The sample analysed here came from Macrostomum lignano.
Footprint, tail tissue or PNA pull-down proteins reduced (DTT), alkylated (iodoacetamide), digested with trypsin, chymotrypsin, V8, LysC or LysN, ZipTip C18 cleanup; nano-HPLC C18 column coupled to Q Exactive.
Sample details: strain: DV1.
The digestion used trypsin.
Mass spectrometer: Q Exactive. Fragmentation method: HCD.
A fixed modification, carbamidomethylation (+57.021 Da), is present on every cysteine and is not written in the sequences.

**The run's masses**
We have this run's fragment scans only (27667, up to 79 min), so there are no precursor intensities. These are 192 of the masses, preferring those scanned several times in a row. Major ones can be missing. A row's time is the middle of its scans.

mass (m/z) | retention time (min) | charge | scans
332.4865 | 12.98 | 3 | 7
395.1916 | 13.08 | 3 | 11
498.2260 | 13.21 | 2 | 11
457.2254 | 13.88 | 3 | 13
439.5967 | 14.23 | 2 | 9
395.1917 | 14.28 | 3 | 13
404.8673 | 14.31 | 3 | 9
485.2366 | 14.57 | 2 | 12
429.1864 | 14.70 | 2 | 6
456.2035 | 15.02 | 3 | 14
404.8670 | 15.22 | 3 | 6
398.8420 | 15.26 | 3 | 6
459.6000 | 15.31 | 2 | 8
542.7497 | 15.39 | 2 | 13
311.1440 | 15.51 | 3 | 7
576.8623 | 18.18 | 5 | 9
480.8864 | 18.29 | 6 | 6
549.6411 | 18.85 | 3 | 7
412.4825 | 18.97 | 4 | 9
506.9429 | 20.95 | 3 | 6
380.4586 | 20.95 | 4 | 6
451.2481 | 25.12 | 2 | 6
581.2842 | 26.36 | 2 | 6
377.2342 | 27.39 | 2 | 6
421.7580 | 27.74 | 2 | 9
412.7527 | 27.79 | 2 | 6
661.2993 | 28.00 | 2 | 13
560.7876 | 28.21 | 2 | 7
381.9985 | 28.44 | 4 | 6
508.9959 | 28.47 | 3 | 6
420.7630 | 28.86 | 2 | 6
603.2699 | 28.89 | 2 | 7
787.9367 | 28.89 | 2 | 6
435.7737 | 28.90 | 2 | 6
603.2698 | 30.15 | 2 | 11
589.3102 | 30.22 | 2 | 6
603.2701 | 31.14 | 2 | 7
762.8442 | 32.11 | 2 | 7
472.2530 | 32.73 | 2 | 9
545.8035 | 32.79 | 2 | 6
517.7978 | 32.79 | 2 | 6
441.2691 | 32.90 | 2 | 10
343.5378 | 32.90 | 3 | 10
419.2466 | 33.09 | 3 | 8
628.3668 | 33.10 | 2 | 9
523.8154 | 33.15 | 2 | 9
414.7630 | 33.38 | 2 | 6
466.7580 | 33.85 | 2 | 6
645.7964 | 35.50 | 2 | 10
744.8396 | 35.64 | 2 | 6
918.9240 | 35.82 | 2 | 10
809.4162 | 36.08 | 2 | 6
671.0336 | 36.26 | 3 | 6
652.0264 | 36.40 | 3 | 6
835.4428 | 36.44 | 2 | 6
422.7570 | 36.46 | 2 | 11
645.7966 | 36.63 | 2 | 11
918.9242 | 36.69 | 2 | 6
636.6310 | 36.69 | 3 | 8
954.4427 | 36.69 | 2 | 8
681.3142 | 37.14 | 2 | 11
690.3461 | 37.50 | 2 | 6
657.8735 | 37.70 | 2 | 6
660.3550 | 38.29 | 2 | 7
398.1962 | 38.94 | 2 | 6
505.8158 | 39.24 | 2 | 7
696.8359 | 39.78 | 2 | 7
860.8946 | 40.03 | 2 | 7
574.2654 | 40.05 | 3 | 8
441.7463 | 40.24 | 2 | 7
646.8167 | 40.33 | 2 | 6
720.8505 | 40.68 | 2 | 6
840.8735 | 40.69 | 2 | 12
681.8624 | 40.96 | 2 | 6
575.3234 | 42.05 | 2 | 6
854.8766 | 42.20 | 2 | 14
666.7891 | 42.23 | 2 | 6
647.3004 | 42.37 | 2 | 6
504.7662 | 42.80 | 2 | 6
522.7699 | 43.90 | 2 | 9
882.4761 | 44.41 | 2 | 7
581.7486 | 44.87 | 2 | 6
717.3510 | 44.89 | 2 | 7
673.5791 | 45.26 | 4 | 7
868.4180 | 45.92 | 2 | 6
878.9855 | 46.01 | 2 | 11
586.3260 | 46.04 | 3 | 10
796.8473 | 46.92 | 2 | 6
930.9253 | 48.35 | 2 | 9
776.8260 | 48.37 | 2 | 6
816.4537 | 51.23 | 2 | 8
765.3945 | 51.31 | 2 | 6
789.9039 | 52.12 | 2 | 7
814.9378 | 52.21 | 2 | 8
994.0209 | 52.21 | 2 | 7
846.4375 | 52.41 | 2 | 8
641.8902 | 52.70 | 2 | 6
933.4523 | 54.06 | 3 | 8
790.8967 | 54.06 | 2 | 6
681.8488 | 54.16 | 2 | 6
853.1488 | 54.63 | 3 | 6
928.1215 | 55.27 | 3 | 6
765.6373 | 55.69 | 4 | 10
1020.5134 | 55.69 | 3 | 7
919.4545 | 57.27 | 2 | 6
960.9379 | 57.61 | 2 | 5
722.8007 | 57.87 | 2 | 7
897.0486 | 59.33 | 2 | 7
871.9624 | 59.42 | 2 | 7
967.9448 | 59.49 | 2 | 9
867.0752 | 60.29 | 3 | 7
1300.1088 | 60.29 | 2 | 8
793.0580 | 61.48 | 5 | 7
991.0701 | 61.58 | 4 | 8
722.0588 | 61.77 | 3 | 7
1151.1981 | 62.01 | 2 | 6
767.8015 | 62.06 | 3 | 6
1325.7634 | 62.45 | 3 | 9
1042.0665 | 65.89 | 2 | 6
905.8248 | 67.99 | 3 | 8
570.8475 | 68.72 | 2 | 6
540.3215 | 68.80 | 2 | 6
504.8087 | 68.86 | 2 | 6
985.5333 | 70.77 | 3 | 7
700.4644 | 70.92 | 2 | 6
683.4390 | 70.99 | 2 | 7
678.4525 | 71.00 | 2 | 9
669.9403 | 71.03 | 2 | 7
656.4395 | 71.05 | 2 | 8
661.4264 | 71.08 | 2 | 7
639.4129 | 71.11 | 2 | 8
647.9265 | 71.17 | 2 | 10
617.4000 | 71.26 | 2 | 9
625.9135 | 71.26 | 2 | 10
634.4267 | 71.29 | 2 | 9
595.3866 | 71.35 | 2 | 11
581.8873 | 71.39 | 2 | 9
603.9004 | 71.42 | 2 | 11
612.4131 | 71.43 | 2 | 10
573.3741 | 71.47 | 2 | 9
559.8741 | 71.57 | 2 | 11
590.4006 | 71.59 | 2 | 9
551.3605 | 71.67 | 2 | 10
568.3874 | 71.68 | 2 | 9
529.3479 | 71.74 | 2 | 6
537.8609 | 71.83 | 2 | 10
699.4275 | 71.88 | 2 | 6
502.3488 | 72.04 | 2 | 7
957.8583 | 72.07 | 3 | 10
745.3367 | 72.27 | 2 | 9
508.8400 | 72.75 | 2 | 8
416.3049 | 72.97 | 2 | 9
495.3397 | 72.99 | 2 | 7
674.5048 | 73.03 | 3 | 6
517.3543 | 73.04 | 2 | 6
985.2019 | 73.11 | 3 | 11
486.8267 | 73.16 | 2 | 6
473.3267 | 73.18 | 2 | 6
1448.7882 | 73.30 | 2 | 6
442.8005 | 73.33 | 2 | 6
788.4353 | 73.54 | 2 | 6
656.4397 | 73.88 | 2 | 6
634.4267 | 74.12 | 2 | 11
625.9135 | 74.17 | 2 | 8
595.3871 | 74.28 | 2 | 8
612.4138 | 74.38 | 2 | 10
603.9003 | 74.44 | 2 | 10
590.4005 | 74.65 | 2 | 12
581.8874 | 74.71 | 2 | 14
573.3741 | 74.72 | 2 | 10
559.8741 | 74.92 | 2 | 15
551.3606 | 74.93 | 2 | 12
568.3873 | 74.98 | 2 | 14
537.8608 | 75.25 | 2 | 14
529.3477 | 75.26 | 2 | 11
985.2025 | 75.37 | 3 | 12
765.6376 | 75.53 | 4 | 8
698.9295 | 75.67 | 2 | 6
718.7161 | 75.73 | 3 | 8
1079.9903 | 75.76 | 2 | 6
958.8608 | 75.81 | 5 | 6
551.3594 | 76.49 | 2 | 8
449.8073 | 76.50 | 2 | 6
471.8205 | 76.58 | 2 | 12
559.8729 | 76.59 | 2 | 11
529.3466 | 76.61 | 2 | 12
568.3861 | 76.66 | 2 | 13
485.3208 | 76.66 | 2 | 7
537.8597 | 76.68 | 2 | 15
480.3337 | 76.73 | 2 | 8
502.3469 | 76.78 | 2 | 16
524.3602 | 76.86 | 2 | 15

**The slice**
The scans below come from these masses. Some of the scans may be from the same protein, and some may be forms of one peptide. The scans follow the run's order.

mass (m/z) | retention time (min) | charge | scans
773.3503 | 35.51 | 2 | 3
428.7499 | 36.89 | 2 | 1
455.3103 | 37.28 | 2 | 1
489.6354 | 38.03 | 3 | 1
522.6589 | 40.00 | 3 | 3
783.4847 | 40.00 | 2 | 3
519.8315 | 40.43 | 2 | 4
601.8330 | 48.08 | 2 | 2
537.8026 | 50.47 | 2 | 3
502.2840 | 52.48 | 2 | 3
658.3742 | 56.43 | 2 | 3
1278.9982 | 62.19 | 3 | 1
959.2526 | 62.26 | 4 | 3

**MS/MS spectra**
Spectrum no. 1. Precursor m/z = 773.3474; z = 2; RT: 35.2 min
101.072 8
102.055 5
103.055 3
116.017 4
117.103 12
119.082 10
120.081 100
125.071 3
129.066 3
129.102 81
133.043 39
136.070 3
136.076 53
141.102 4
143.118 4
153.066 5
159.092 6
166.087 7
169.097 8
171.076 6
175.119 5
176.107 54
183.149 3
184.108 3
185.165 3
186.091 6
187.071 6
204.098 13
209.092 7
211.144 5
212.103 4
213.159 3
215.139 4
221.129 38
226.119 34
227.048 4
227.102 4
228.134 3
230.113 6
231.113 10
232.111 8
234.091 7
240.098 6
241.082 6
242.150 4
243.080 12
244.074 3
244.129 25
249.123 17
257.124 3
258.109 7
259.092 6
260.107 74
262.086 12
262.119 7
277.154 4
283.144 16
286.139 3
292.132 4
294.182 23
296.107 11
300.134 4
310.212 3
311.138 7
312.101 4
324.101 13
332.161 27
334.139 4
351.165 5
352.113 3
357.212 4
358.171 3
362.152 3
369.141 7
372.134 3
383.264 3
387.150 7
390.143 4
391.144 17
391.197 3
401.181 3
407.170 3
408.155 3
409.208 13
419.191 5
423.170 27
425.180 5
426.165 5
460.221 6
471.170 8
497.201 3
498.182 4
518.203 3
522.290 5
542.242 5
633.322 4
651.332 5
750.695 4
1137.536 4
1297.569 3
Fragment matches: 101.07 = imm(Q) | 102.06 = imm(E) | 120.08 = imm(F) | 133.04 = imm(C(cam)) | 166.09 = y1 | 221.13 = a2 | 231.11 = b2-H2O | 249.12 = b2 | 277.15 = y2-NH3 | 294.18 = y2 | 357.21 = int. IDK | 358.17 = int. TQQ | 369.14 = int. QEE-H2O | 372.13 = int. CTQ-H2O | 387.15 = int. QEE | 390.14 = int. CTQ | 391.14 = b3-H2O | 391.20 = y3-H2O | 409.21 = y3 | 518.20 = int. CTQQ | 522.29 = y4 | 633.32 = y5-H2O | 651.33 = y5 | 1137.54 = y9 | 1297.57 = y10
Likeliest peptide: FTCTQQEEIDKF [strong, 95%]
Protein: Enolase (A0A1I8GJC7)

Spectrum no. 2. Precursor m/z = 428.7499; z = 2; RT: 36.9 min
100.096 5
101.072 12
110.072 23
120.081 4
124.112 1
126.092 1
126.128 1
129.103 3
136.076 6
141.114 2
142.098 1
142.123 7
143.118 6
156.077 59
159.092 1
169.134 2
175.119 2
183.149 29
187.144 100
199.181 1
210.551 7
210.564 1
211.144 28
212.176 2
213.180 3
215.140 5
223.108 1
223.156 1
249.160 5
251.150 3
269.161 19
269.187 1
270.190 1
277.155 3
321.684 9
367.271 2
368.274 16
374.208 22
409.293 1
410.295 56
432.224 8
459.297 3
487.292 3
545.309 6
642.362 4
Fragment matches: 110.07 = imm(H) | 136.08 = imm(Y) | 156.08 = y1 | 183.15 = int. IP-CO | 187.14 = a2 | 211.14 = int. IP | 215.14 = b2 | 249.16 = int. LY-CO | 251.15 = y2-H2O | 269.16 = y2 | 277.16 = int. LY | 321.68 = y5++ | 374.21 = int. PLY | 432.22 = y3 | 487.29 = int. IPLY | 545.31 = y4 | 642.36 = y5
Likeliest peptide: TIPLYLH [very strong, 98%]
Protein: Enolase (A0A1I8GJC7)

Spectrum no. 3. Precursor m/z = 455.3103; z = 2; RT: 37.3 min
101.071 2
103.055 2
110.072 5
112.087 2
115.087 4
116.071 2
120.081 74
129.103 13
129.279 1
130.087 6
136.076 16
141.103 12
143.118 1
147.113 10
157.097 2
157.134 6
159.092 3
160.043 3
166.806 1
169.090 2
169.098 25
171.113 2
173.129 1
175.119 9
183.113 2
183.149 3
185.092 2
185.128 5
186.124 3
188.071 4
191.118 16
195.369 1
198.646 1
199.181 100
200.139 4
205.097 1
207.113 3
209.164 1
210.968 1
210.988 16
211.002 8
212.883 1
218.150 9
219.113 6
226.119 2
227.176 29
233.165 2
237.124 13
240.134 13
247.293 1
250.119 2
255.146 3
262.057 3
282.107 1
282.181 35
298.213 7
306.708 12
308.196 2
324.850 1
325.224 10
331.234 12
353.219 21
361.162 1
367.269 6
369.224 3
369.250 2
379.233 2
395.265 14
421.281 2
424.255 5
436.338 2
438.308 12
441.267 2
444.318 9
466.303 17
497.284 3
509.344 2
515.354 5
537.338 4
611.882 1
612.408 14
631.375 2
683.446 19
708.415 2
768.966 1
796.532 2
Fragment matches: 129.10 = y1-H2O | 130.09 = y1-NH3 | 147.11 = y1 | 199.18 = a2 | 200.14 = y2-H2O | 209.16 = b2-H2O | 218.15 = y2 | 227.18 = b2 | 240.13 = int. APA | 282.18 = int. IAP | 298.21 = b3 | 306.71 = y6++ | 331.23 = y3 | 353.22 = int. IAPA | 367.27 = a4 | 369.25 = int. ALLA | 395.27 = b4 | 438.31 = a5 | 444.32 = y4 | 466.30 = b5 | 515.35 = y5 | 612.41 = y6 | 683.45 = y7 | 796.53 = y8
Likeliest peptide: IIAPALLAK [very strong, 99%]
Protein: Enolase (A0A1I8GJC7)

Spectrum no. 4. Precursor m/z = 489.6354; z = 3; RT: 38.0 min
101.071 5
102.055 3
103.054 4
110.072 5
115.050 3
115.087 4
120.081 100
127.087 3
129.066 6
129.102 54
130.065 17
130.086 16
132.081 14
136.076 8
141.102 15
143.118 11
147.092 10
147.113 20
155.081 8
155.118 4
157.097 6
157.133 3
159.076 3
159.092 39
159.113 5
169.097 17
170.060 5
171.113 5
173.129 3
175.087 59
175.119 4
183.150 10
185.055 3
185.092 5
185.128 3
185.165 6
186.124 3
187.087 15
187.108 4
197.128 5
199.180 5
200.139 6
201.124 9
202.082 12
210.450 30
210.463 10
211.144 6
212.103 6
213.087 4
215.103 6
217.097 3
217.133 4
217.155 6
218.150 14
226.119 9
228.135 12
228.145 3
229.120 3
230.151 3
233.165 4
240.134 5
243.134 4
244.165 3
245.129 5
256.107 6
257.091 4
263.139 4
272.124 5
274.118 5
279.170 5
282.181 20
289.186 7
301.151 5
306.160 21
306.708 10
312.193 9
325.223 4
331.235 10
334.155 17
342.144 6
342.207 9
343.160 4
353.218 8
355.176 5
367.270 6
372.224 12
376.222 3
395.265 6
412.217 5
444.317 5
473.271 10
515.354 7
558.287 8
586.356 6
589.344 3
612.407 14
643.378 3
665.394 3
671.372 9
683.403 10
Relative to scan 3, the neutral mass is about 557.28 Da heavier. Shared peaks include that scan's y1, y2, y3, y4, y5, y6 and y6++.
Fragment matches: 102.06 = imm(E) | 129.10 = y1-H2O | 130.09 = y1-NH3 | 147.11 = y1 | 185.06 = b2-NH3 | 200.14 = y2-H2O | 201.12 = y2-NH3 | 202.08 = b2 | 218.15 = y2 | 301.15 = b3 | 306.71 = y6++ | 331.24 = y3 | 412.22 = b4-NH3 | 444.32 = y4 | 515.35 = y5 | 558.29 = b5 | 612.41 = y6 | 643.38 = a6 | 671.37 = b6
Likeliest peptide: SNVKEIIAPALLAK [very strong, 99%]
Protein: Enolase (A0A1I8GJC7)

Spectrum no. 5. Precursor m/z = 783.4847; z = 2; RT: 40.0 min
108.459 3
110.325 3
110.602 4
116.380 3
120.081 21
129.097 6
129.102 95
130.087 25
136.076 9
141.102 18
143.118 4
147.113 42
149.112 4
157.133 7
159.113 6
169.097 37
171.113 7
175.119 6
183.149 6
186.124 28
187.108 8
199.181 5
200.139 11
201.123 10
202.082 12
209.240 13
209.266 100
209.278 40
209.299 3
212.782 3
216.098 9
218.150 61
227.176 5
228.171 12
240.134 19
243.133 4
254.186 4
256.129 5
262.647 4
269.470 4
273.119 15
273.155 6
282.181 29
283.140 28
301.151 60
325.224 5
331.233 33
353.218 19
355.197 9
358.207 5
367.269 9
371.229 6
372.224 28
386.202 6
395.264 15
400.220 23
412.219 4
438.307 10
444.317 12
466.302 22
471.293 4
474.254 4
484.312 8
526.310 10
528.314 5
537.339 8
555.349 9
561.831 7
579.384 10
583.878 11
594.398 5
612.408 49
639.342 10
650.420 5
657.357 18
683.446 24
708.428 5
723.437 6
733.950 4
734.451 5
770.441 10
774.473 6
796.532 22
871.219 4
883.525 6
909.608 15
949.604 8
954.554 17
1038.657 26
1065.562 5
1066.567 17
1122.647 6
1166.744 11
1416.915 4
Compared with scan 4, the neutral mass is about 99.07 Da heavier. Shared peaks include scan 4's y1, y2, y3, y4 and y6. Moved by the same mass: scan 4's b2 to 301.15 (b3 here), b3 to 400.22 (b4 here), b5 to 657.36 (b6 here), b6 to 770.44 (b7 here).
Fragment matches: 129.10 = y1-H2O | 130.09 = y1-NH3 | 147.11 = y1 | 159.11 = a2 | 169.10 = b2-H2O | 187.11 = b2 | 199.18 = int. II-CO | 200.14 = y2-H2O | 201.12 = y2-NH3 | 202.08 = int. SN | 218.15 = y2 | 227.18 = int. II | 228.17 = int. VK | 240.13 = int. APA | 243.13 = int. EI | 273.16 = a3 | 282.18 = int. IAP | 283.14 = b3-H2O | 301.15 = b3 | 331.23 = y3 | 353.22 = int. IAPA | 371.23 = int. KEI | 372.22 = a4 | 395.26 = int. IIAP | 400.22 = b4 | 444.32 = y4 | 466.30 = int. PALLA | 484.31 = int. KEII | 526.31 = b10++ | 528.31 = b5 | 561.83 = b11++ | 583.88 = y11++ | 612.41 = y6 | 639.34 = b6-H2O | 657.36 = b6 | 683.45 = y7 | 733.95 = y14++ | 734.45 = y14++ M+1 | 770.44 = b7 | 774.47 = p-H2O++ | 796.53 = y8 | 883.53 = b8 | 909.61 = y9 | 954.55 = b9 | 1038.66 = y10 | 1122.65 = b11 | 1166.74 = y11
Likeliest peptide: VSNVKEIIAPALLAK [very strong, 99%]
Protein: Enolase (A0A1I8GJC7)

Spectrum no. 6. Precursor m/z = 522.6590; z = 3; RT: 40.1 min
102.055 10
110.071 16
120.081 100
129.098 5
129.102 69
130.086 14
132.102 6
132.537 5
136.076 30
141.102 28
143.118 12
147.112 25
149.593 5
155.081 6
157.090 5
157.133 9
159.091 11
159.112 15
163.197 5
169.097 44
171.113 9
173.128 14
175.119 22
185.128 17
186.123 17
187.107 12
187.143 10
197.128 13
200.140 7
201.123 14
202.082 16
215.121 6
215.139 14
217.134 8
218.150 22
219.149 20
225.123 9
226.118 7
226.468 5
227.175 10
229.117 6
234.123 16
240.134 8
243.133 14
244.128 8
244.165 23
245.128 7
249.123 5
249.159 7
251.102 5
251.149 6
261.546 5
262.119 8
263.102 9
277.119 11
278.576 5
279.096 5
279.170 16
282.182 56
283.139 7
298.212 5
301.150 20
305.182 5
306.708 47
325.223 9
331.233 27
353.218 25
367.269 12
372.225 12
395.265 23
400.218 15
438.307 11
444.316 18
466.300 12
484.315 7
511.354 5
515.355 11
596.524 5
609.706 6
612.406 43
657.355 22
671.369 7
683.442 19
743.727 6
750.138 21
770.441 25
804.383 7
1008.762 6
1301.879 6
Same neutral mass as scan 5, in a different charge state and at about the same time. Recurring here: scan 5's b6, b7, y1, y2, y3, y4, y6 and y7.
Fragment matches: 102.06 = imm(E) | 129.10 = y1-H2O | 130.09 = y1-NH3 | 147.11 = y1 | 159.11 = a2 | 169.10 = b2-H2O | 187.11 = b2 | 200.14 = y2-H2O | 201.12 = y2-NH3 | 218.15 = y2 | 240.13 = int. APA | 282.18 = int. IAP | 283.14 = b3-H2O | 298.21 = int. IIA | 301.15 = b3 | 306.71 = y6++ | 331.23 = y3 | 353.22 = int. IAPA | 372.23 = a4 | 395.27 = int. IIAP | 400.22 = b4 | 444.32 = y4 | 466.30 = int. PALLA | 484.32 = int. KEII | 515.36 = y5 | 612.41 = y6 | 657.36 = b6 | 683.44 = y7 | 770.44 = b7
Likeliest peptide: VSNVKEIIAPALLAK [very strong, 99%]
Protein: Enolase (A0A1I8GJC7)

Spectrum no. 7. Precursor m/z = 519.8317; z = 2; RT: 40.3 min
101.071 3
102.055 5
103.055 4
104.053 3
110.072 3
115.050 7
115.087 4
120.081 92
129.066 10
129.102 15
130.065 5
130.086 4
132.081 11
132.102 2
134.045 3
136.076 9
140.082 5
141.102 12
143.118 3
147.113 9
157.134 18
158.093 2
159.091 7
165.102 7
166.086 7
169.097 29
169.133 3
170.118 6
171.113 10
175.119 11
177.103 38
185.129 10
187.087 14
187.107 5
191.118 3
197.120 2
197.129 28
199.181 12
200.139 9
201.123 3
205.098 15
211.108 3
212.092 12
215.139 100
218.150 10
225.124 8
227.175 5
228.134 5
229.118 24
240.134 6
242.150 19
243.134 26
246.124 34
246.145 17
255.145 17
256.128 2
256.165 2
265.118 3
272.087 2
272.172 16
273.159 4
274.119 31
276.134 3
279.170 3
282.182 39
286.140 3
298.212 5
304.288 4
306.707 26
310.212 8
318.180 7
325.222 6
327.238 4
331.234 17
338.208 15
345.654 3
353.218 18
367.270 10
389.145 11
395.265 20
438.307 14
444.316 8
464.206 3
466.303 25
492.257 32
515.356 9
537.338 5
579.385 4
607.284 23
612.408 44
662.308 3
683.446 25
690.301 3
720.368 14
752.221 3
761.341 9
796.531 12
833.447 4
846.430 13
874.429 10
Against scan 3, this peptide measures about 129.04 Da heavier. The peaks in common include that scan's y2, y3, y4, y5, y6, y6++, y7 and y8.
Fragment matches: 102.06 = a1 | 129.10 = y1-H2O | 130.09 = y1-NH3 | 147.11 = y1 | 200.14 = y2-H2O | 201.12 = y2-NH3 | 215.14 = a2 | 218.15 = y2 | 225.12 = b2-H2O | 240.13 = int. APA | 243.13 = b2 | 282.18 = int. IAP | 298.21 = int. IIA | 306.71 = y6++ | 331.23 = y3 | 338.21 = b3-H2O | 353.22 = int. IAPA | 395.27 = int. IIAP | 444.32 = y4 | 466.30 = int. PALLA | 515.36 = y5 | 612.41 = y6 | 683.45 = y7 | 796.53 = y8
Likeliest peptide: EIIAPALLAK [very strong, 99%]
Protein: Enolase (A0A1I8GJC7)
Likely also present: GFLIDGYPR (2+), giving 175.12 = y1 | 205.10 = b2 | 272.17 = y2 | 318.18 = b3 | 492.26 = y4 | 607.28 = y5 | 720.37 = y6 | 833.45 = y7

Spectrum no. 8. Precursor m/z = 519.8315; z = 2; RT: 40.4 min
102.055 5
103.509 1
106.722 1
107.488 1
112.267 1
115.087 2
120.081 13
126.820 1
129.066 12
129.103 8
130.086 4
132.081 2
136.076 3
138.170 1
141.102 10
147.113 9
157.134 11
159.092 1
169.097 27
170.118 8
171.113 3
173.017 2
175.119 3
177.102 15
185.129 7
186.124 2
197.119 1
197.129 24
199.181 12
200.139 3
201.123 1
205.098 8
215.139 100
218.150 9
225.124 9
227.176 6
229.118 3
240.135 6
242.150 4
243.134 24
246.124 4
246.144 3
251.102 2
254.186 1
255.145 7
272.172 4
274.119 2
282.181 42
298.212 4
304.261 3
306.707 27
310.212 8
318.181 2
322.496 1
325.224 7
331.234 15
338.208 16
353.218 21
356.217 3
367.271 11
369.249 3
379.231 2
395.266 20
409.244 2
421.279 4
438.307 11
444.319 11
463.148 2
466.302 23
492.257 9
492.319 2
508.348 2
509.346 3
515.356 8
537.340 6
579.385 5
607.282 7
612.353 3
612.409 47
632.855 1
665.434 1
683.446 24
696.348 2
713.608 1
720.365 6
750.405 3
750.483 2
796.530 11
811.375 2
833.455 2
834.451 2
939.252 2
The same precursor as scan 7 and at about the same time. Recurring here: scan 7's y2, y3, y4, y5, y6, y6++, y7 and y8.
Fragment matches: 102.06 = a1 | 129.10 = y1-H2O | 130.09 = y1-NH3 | 141.10 = int. AP-CO | 147.11 = y1 | 157.13 = int. IA-CO | 169.10 = int. AP | 185.13 = int. IA | 199.18 = int. II-CO | 200.14 = y2-H2O | 201.12 = y2-NH3 | 215.14 = a2 | 218.15 = y2 | 225.12 = b2-H2O | 227.18 = int. II | 240.14 = int. APA | 243.13 = b2 | 282.18 = int. IAP | 298.21 = int. IIA | 306.71 = y6++ | 331.23 = y3 | 338.21 = b3-H2O | 353.22 = int. IAPA | 356.22 = b3 | 369.25 = int. ALLA | 395.27 = int. IIAP | 409.24 = b4-H2O | 444.32 = y4 | 466.30 = int. PALLA | 515.36 = y5 | 612.41 = y6 | 683.45 = y7 | 796.53 = y8
Likeliest peptide: EIIAPALLAK [very strong, 99%]
Protein: Enolase (A0A1I8GJC7)
Likely also present: GFLIDGYPR (2+), giving 175.12 = y1 | 205.10 = b2 | 272.17 = y2 | 318.18 = b3 | 492.26 = y4 | 607.28 = y5 | 720.37 = y6 | 833.46 = y7

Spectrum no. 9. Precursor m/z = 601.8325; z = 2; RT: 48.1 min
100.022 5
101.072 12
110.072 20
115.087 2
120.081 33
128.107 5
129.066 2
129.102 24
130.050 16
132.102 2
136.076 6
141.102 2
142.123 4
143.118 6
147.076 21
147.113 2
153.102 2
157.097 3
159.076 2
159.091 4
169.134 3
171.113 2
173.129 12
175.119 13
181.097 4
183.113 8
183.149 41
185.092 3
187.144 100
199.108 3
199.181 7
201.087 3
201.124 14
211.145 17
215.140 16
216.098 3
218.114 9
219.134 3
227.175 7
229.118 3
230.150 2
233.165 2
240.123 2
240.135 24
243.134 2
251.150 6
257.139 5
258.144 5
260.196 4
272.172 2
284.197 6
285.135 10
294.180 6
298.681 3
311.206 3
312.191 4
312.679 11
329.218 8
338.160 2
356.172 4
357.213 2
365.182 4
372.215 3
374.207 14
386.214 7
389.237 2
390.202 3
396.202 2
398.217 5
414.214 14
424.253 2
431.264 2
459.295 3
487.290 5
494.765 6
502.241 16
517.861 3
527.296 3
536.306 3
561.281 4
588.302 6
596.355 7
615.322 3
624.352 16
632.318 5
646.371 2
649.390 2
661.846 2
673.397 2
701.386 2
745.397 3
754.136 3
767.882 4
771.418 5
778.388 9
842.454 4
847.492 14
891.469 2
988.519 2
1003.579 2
Against scan 2, this peptide measures about 346.17 Da heavier. Shared peaks include scan 2's b2. Shifted by that mass: scan 2's y1 to 502.24 (y4 here), y2 to 615.32 (y5 here), y3 to 778.39 (y6 here), y4 to 891.47 (y7 here), y5 to 988.52 (y8 here).
Fragment matches: 101.07 = imm(Q) | 110.07 = imm(H) | 120.08 = imm(F) | 129.07 = y1-H2O | 130.05 = y1-NH3 | 136.08 = imm(Y) | 147.08 = y1 | 187.14 = a2 | 201.09 = y2-NH3 | 215.14 = b2 | 218.11 = y2 | 284.20 = a3 | 294.18 = b3-H2O | 312.19 = b3 | 356.17 = int. HFA | 365.18 = y3 | 374.21 = int. PLY | 398.22 = int. LHF | 414.21 = int. YLH | 487.29 = int. IPLY | 494.77 = y8++ | 502.24 = y4 | 527.30 = int. LYLH | 561.28 = int. YLHF | 615.32 = y5 | 624.35 = int. PLYLH | 771.42 = int. PLYLHF | 778.39 = y6 | 891.47 = y7 | 988.52 = y8
Likeliest peptide: TIPLYLHFAQ [very strong, 99%]
Protein: Enolase (A0A1I8GJC7)

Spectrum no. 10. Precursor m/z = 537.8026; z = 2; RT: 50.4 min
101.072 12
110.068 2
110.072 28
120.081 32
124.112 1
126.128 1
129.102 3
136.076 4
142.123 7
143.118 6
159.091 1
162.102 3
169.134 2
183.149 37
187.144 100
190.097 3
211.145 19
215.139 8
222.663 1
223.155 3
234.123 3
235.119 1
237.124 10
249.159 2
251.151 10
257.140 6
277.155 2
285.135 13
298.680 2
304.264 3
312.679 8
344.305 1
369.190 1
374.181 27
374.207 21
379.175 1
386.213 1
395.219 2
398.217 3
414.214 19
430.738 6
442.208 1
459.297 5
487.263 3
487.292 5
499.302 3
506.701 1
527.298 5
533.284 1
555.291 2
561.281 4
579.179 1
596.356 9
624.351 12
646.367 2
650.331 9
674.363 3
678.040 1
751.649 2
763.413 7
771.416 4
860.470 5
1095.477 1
Relative to scan 9, this peptide measures about 128.06 Da lighter. Shared peaks include that scan's b2. Shifted by that mass: that scan's y3 to 237.12 (y2 here), y4 to 374.18 (y3 here), y5 to 487.26 (y4 here), y6 to 650.33 (y5 here), y7 to 763.41 (y6 here).
Fragment matches: 110.07 = imm(H) | 120.08 = imm(F) | 136.08 = imm(Y) | 183.15 = int. IP-CO | 187.14 = a2 | 211.15 = int. IP | 215.14 = b2 | 223.16 = int. LH-CO | 237.12 = y2 | 249.16 = int. LY-CO | 251.15 = int. LH | 257.14 = int. HF-CO | 277.16 = int. LY | 285.14 = int. HF | 374.18 = y3 | 374.21 = int. PLY | 398.22 = int. LHF | 414.21 = int. YLH | 430.74 = y7++ | 487.26 = y4 | 487.29 = int. IPLY | 527.30 = int. LYLH | 561.28 = int. YLHF | 624.35 = int. PLYLH | 650.33 = y5 | 763.41 = y6 | 771.42 = int. PLYLHF | 860.47 = y7
Likeliest peptide: TIPLYLHFA [very strong, 99%]
Protein: Enolase (A0A1I8GJC7)

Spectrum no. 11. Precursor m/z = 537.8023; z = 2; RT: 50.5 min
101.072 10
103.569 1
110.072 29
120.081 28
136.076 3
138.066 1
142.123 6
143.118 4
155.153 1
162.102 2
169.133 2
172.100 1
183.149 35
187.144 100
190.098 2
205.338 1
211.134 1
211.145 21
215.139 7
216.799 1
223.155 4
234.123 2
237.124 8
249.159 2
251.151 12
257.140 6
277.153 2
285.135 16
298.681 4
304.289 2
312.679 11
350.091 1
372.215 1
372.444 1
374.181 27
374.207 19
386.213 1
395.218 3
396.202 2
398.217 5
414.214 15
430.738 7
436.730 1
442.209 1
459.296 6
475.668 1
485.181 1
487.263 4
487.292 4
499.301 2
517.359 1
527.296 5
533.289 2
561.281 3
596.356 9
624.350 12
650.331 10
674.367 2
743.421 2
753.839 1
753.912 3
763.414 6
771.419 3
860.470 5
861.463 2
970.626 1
The same precursor as scan 10 and at about the same time. Shared peaks include scan 10's b2, y2, y3, y4, y5, y6, y7 and y7++.
Fragment matches: 110.07 = imm(H) | 120.08 = imm(F) | 136.08 = imm(Y) | 183.15 = int. IP-CO | 187.14 = a2 | 211.15 = int. IP | 215.14 = b2 | 223.16 = int. LH-CO | 237.12 = y2 | 249.16 = int. LY-CO | 251.15 = int. LH | 257.14 = int. HF-CO | 277.15 = int. LY | 285.14 = int. HF | 374.18 = y3 | 374.21 = int. PLY | 398.22 = int. LHF | 414.21 = int. YLH | 430.74 = y7++ | 487.26 = y4 | 487.29 = int. IPLY | 527.30 = int. LYLH | 561.28 = int. YLHF | 624.35 = int. PLYLH | 650.33 = y5 | 763.41 = y6 | 771.42 = int. PLYLHF | 860.47 = y7
Likeliest peptide: TIPLYLHFA [very strong, 99%]
Protein: Enolase (A0A1I8GJC7)

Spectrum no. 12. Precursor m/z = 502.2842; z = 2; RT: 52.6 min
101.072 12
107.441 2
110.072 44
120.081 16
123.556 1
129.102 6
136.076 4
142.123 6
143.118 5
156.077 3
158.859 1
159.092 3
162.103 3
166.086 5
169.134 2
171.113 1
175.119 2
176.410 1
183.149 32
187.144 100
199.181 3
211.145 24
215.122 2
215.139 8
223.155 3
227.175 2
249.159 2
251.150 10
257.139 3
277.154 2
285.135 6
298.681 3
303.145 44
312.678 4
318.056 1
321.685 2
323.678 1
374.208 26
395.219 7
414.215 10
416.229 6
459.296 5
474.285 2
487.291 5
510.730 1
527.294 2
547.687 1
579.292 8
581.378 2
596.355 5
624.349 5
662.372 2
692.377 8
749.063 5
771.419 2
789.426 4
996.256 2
Relative to scan 11, the neutral mass is about 71.04 Da lighter. The peaks in common include scan 11's b2. Shifted by that mass: that scan's y2 to 166.09 (y1 here), y3 to 303.15 (y2 here), y4 to 416.23 (y3 here), y5 to 579.29 (y4 here), y6 to 692.38 (y5 here).
Fragment matches: 110.07 = imm(H) | 120.08 = imm(F) | 136.08 = imm(Y) | 166.09 = y1 | 183.15 = int. IP-CO | 187.14 = a2 | 211.15 = int. IP | 215.14 = b2 | 223.16 = int. LH-CO | 249.16 = int. LY-CO | 251.15 = int. LH | 277.15 = int. LY | 285.14 = y2-H2O | 303.15 = y2 | 374.21 = int. PLY | 395.22 = y6++ | 414.22 = int. YLH | 416.23 = y3 | 487.29 = int. IPLY | 579.29 = y4 | 624.35 = int. PLYLH | 692.38 = y5 | 789.43 = y6
Likeliest peptide: TIPLYLHF [very strong, 99%]
Protein: Enolase (A0A1I8GJC7)

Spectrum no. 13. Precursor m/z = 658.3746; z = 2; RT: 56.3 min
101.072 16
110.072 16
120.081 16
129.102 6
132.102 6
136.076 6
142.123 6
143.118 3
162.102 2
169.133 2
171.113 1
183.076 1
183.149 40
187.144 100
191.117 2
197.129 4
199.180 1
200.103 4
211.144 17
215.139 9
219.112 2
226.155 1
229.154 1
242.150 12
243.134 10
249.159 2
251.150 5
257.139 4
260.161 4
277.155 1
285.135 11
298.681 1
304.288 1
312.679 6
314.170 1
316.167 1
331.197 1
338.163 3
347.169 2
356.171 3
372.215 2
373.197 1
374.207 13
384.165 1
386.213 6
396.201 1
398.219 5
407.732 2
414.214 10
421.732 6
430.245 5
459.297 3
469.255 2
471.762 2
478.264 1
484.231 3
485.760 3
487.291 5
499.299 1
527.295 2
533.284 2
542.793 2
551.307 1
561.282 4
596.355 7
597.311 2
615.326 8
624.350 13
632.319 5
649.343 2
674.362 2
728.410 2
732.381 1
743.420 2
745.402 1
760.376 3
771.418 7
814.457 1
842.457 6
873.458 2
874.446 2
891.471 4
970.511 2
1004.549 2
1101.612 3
Compared with scan 9, this peptide measures about 113.08 Da heavier. The peaks in common include that scan's b2. Shifted by that mass: scan 9's y1 to 260.16 (y2 here), y2 to 331.20 (y3 here), y3 to 478.26 (y4 here), y4 to 615.33 (y5 here), y5 to 728.41 (y6 here).
Fragment matches: 101.07 = imm(Q) | 110.07 = imm(H) | 120.08 = imm(F) | 132.10 = y1 | 136.08 = imm(Y) | 183.15 = int. IP-CO | 187.14 = a2 | 191.12 = int. FA-CO | 197.13 = b2-H2O | 200.10 = int. AQ | 211.14 = int. IP | 215.14 = b2 | 219.11 = int. FA | 242.15 = y2-H2O | 243.13 = y2-NH3 | 249.16 = int. LY-CO | 251.15 = int. LH | 257.14 = int. HF-CO | 260.16 = y2 | 277.16 = int. LY | 285.14 = int. HF | 314.17 = y3-NH3 | 331.20 = y3 | 347.17 = int. FAQ | 356.17 = int. HFA | 374.21 = int. PLY | 398.22 = int. LHF | 414.21 = int. YLH | 469.26 = int. LHFA | 478.26 = y4 | 484.23 = int. HFAQ | 487.29 = int. IPLY | 527.30 = int. LYLH | 542.79 = y9-NH3++ | 551.31 = y9++ | 561.28 = int. YLHF | 615.33 = y5 | 624.35 = int. PLYLH | 728.41 = y6 | 771.42 = int. PLYLHF | 874.45 = y7-NH3 | 891.47 = y7 | 1004.55 = y8 | 1101.61 = y9
Likeliest peptide: TIPLYLHFAQL [very strong, 99%]
Protein: Enolase (A0A1I8GJC7)

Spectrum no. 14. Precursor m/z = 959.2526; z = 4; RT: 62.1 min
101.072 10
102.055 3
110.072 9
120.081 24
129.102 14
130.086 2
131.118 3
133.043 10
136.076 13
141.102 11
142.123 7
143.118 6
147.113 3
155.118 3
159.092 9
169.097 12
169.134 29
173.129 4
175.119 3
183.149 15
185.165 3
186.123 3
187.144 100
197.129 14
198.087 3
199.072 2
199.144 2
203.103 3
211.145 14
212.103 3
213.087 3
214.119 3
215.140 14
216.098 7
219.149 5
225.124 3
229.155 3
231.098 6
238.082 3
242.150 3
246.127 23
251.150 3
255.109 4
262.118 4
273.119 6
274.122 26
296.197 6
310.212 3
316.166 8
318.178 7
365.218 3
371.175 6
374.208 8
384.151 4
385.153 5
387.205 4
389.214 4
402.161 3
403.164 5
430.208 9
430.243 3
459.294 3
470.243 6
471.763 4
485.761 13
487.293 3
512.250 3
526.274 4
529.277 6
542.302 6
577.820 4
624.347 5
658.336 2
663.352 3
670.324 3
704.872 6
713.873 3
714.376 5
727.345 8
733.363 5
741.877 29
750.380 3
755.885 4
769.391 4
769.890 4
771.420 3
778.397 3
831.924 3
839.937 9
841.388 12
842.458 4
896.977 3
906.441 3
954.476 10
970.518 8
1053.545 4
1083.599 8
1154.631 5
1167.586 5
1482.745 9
Fragment matches: 101.07 = imm(Q) | 102.06 = imm(E) | 110.07 = imm(H) | 120.08 = imm(F) | 129.10 = y1-H2O | 130.09 = y1-NH3 | 133.04 = imm(C(cam)) | 136.08 = imm(Y) | 147.11 = y1 | 187.14 = a2 | 197.13 = b2-H2O | 215.14 = b2 | 242.15 = int. LAG | 255.11 = int. GNT-H2O | 273.12 = int. GNT | 310.21 = int. LPV | 316.17 = int. PAF | 318.18 = y3 | 365.22 = int. PVPA | 371.18 = int. CLP | 374.21 = int. PLY | 385.15 = int. EIC-H2O | 387.21 = int. ICL | 389.21 = y4 | 402.16 = int. GNTE | 403.16 = int. EIC | 430.21 = int. PAFN | 470.24 = int. CLPV | 487.29 = int. IPLY | 526.27 = y5 | 529.28 = int. PAFNV | 624.35 = int. PLYLH | 670.32 = y7 | 727.35 = y8 | 733.36 = y15-NH3++ | 741.88 = y15++ | 771.42 = int. PLYLHF | 839.94 = y17++ | 841.39 = y9 | 954.48 = y10 | 1053.55 = y11 | 1167.59 = y12 | 1482.75 = y15
Likeliest peptide: TIPLYLHFAQLAGNTEICLPVPAFNVLNGGSHAGNK [strong, 90%]
Protein: Enolase (A0A1I8GJC7)

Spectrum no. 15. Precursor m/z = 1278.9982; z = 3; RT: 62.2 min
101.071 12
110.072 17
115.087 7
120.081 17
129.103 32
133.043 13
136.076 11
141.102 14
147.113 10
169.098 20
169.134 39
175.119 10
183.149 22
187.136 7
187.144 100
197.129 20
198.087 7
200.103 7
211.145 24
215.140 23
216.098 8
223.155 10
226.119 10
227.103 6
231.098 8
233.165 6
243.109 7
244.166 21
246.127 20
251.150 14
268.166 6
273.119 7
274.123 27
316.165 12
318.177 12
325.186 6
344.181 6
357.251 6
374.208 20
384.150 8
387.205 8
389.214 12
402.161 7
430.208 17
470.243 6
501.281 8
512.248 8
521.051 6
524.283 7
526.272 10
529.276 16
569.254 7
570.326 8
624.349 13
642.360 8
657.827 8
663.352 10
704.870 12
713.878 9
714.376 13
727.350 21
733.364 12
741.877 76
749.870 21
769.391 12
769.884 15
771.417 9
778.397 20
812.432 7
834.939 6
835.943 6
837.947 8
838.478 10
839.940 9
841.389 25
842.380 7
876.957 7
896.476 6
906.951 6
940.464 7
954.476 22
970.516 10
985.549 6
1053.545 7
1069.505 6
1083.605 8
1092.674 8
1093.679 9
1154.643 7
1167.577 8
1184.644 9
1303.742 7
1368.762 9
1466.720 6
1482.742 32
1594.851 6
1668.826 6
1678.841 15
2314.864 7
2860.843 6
Fragment matches: 101.07 = imm(Q) | 110.07 = imm(H) | 120.08 = imm(F) | 129.10 = y1-H2O | 133.04 = imm(C(cam)) | 136.08 = imm(Y) | 141.10 = int. PA-CO | 147.11 = y1 | 169.10 = int. PA | 183.15 = int. IP-CO | 187.14 = a2 | 197.13 = b2-H2O | 198.09 = int. NT-H2O | 200.10 = int. AQ | 211.15 = int. IP | 215.14 = b2 | 216.10 = int. NT | 223.16 = int. LH-CO | 231.10 = int. TE | 243.11 = int. AGN | 246.13 = int. IC-CO | 251.15 = int. LH | 268.17 = int. VPA | 273.12 = int. GNT | 274.12 = int. IC | 316.17 = int. PAF | 318.18 = y3 | 344.18 = int. TEI | 374.21 = int. PLY | 387.21 = int. ICL | 389.21 = y4 | 402.16 = int. GNTE | 430.21 = int. PAFN | 470.24 = int. CLPV | 526.27 = y5 | 529.28 = int. PAFNV | 570.33 = b5-H2O | 624.35 = int. PLYLH | 642.36 = int. PAFNVL | 657.83 = y13++ | 727.35 = y8 | 733.36 = y15-NH3++ | 741.88 = y15++ | 771.42 = int. PLYLHF | 812.43 = b15-NH3++ | 838.48 = b7 | 839.94 = y17++ | 841.39 = y9 | 876.96 = b16-NH3++ | 896.48 = y18++ | 954.48 = y10 | 985.55 = b8 | 1053.55 = y11 | 1167.58 = y12 | 1184.64 = b10 | 1368.76 = b12 | 1482.74 = y15 | 1678.84 = y17
Likeliest peptide: TIPLYLHFAQLAGNTEICLPVPAFNVLNGGSHAGNK as its M+1 isotope [very strong, 98%]
Protein: Enolase (A0A1I8GJC7)

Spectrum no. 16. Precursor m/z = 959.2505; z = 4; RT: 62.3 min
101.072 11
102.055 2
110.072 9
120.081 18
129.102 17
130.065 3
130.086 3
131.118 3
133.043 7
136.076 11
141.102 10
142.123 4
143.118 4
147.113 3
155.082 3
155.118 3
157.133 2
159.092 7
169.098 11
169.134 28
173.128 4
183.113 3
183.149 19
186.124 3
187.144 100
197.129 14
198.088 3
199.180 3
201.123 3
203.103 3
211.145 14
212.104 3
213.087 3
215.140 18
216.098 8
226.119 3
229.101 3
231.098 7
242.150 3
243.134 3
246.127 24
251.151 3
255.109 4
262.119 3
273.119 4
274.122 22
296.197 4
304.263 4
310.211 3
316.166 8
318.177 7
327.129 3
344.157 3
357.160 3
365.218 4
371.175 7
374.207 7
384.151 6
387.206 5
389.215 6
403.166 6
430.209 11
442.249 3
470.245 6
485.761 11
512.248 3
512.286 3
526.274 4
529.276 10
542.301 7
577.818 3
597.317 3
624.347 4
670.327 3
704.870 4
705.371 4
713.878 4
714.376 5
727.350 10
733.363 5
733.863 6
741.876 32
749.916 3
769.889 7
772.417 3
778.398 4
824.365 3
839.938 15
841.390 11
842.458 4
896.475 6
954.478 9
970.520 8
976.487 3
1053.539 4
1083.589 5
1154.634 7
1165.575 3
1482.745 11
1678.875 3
Same precursor as scan 14 and at about the same time. Recurring here: scan 14's y7, y8, y9, y10, y11, y15, y15++ and y17++.
Fragment matches: 101.07 = imm(Q) | 102.06 = imm(E) | 110.07 = imm(H) | 120.08 = imm(F) | 129.10 = y1-H2O | 130.09 = y1-NH3 | 133.04 = imm(C(cam)) | 136.08 = imm(Y) | 141.10 = int. PA-CO | 147.11 = y1 | 169.10 = int. PA | 183.15 = int. IP-CO | 187.14 = a2 | 197.13 = b2-H2O | 198.09 = int. NT-H2O | 203.10 = int. TE-CO | 211.15 = int. IP | 213.09 = int. TE-H2O | 215.14 = b2 | 216.10 = int. NT | 231.10 = int. TE | 242.15 = int. QL | 243.13 = int. EI | 246.13 = int. IC-CO | 251.15 = int. LH | 255.11 = int. GNT-H2O | 262.12 = int. FN | 273.12 = int. GNT | 274.12 = int. IC | 310.21 = int. LPV | 316.17 = int. PAF | 318.18 = y3 | 344.16 = int. AGNT | 365.22 = int. PVPA | 371.18 = int. CLP | 374.21 = int. PLY | 387.21 = int. ICL | 389.22 = y4 | 403.17 = int. EIC | 430.21 = int. PAFN | 470.25 = int. CLPV | 512.29 = int. PVPAF | 526.27 = y5 | 529.28 = int. PAFNV | 624.35 = int. PLYLH | 670.33 = y7 | 727.35 = y8 | 733.36 = y15-NH3++ | 733.86 = y15-NH3++ M+1 | 741.88 = y15++ | 824.37 = y9-NH3 | 839.94 = y17++ | 841.39 = y9 | 896.48 = y18++ | 954.48 = y10 | 976.49 = y19++ | 1053.54 = y11 | 1482.75 = y15 | 1678.88 = y17
Likeliest peptide: TIPLYLHFAQLAGNTEICLPVPAFNVLNGGSHAGNK [strong, 90%]
Protein: Enolase (A0A1I8GJC7)

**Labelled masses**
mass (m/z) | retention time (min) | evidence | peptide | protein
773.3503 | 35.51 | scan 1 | FTCTQQEEIDKF | Enolase (A0A1I8GJC7)
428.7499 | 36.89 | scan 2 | TIPLYLH | Enolase (A0A1I8GJC7)
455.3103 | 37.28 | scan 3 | IIAPALLAK | Enolase (A0A1I8GJC7)
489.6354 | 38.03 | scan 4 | SNVKEIIAPALLAK | Enolase (A0A1I8GJC7)
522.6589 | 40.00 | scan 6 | VSNVKEIIAPALLAK | Enolase (A0A1I8GJC7)
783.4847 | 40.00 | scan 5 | VSNVKEIIAPALLAK | Enolase (A0A1I8GJC7)
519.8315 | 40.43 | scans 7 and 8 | EIIAPALLAK | Enolase (A0A1I8GJC7)
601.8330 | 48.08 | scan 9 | TIPLYLHFAQ | Enolase (A0A1I8GJC7)
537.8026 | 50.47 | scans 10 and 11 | TIPLYLHFA | Enolase (A0A1I8GJC7)
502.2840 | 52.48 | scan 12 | TIPLYLHF | Enolase (A0A1I8GJC7)
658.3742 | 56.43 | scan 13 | TIPLYLHFAQL | Enolase (A0A1I8GJC7)
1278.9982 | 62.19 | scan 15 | TIPLYLHFAQLAGNTEICLPVPAFNVLNGGSHAGNK as its M+1 isotope | Enolase (A0A1I8GJC7)
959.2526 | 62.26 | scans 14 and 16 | TIPLYLHFAQLAGNTEICLPVPAFNVLNGGSHAGNK | Enolase (A0A1I8GJC7)

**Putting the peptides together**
- Scans 1, 2, 3, 4, 5, 6, 7, 8, 9, 10, 11, 12, 13, 14, 15 and 16: 11 peptides of Enolase (A0A1I8GJC7). These scans cover residues 65-79, 81-92 and 126-161 of its 433 residues.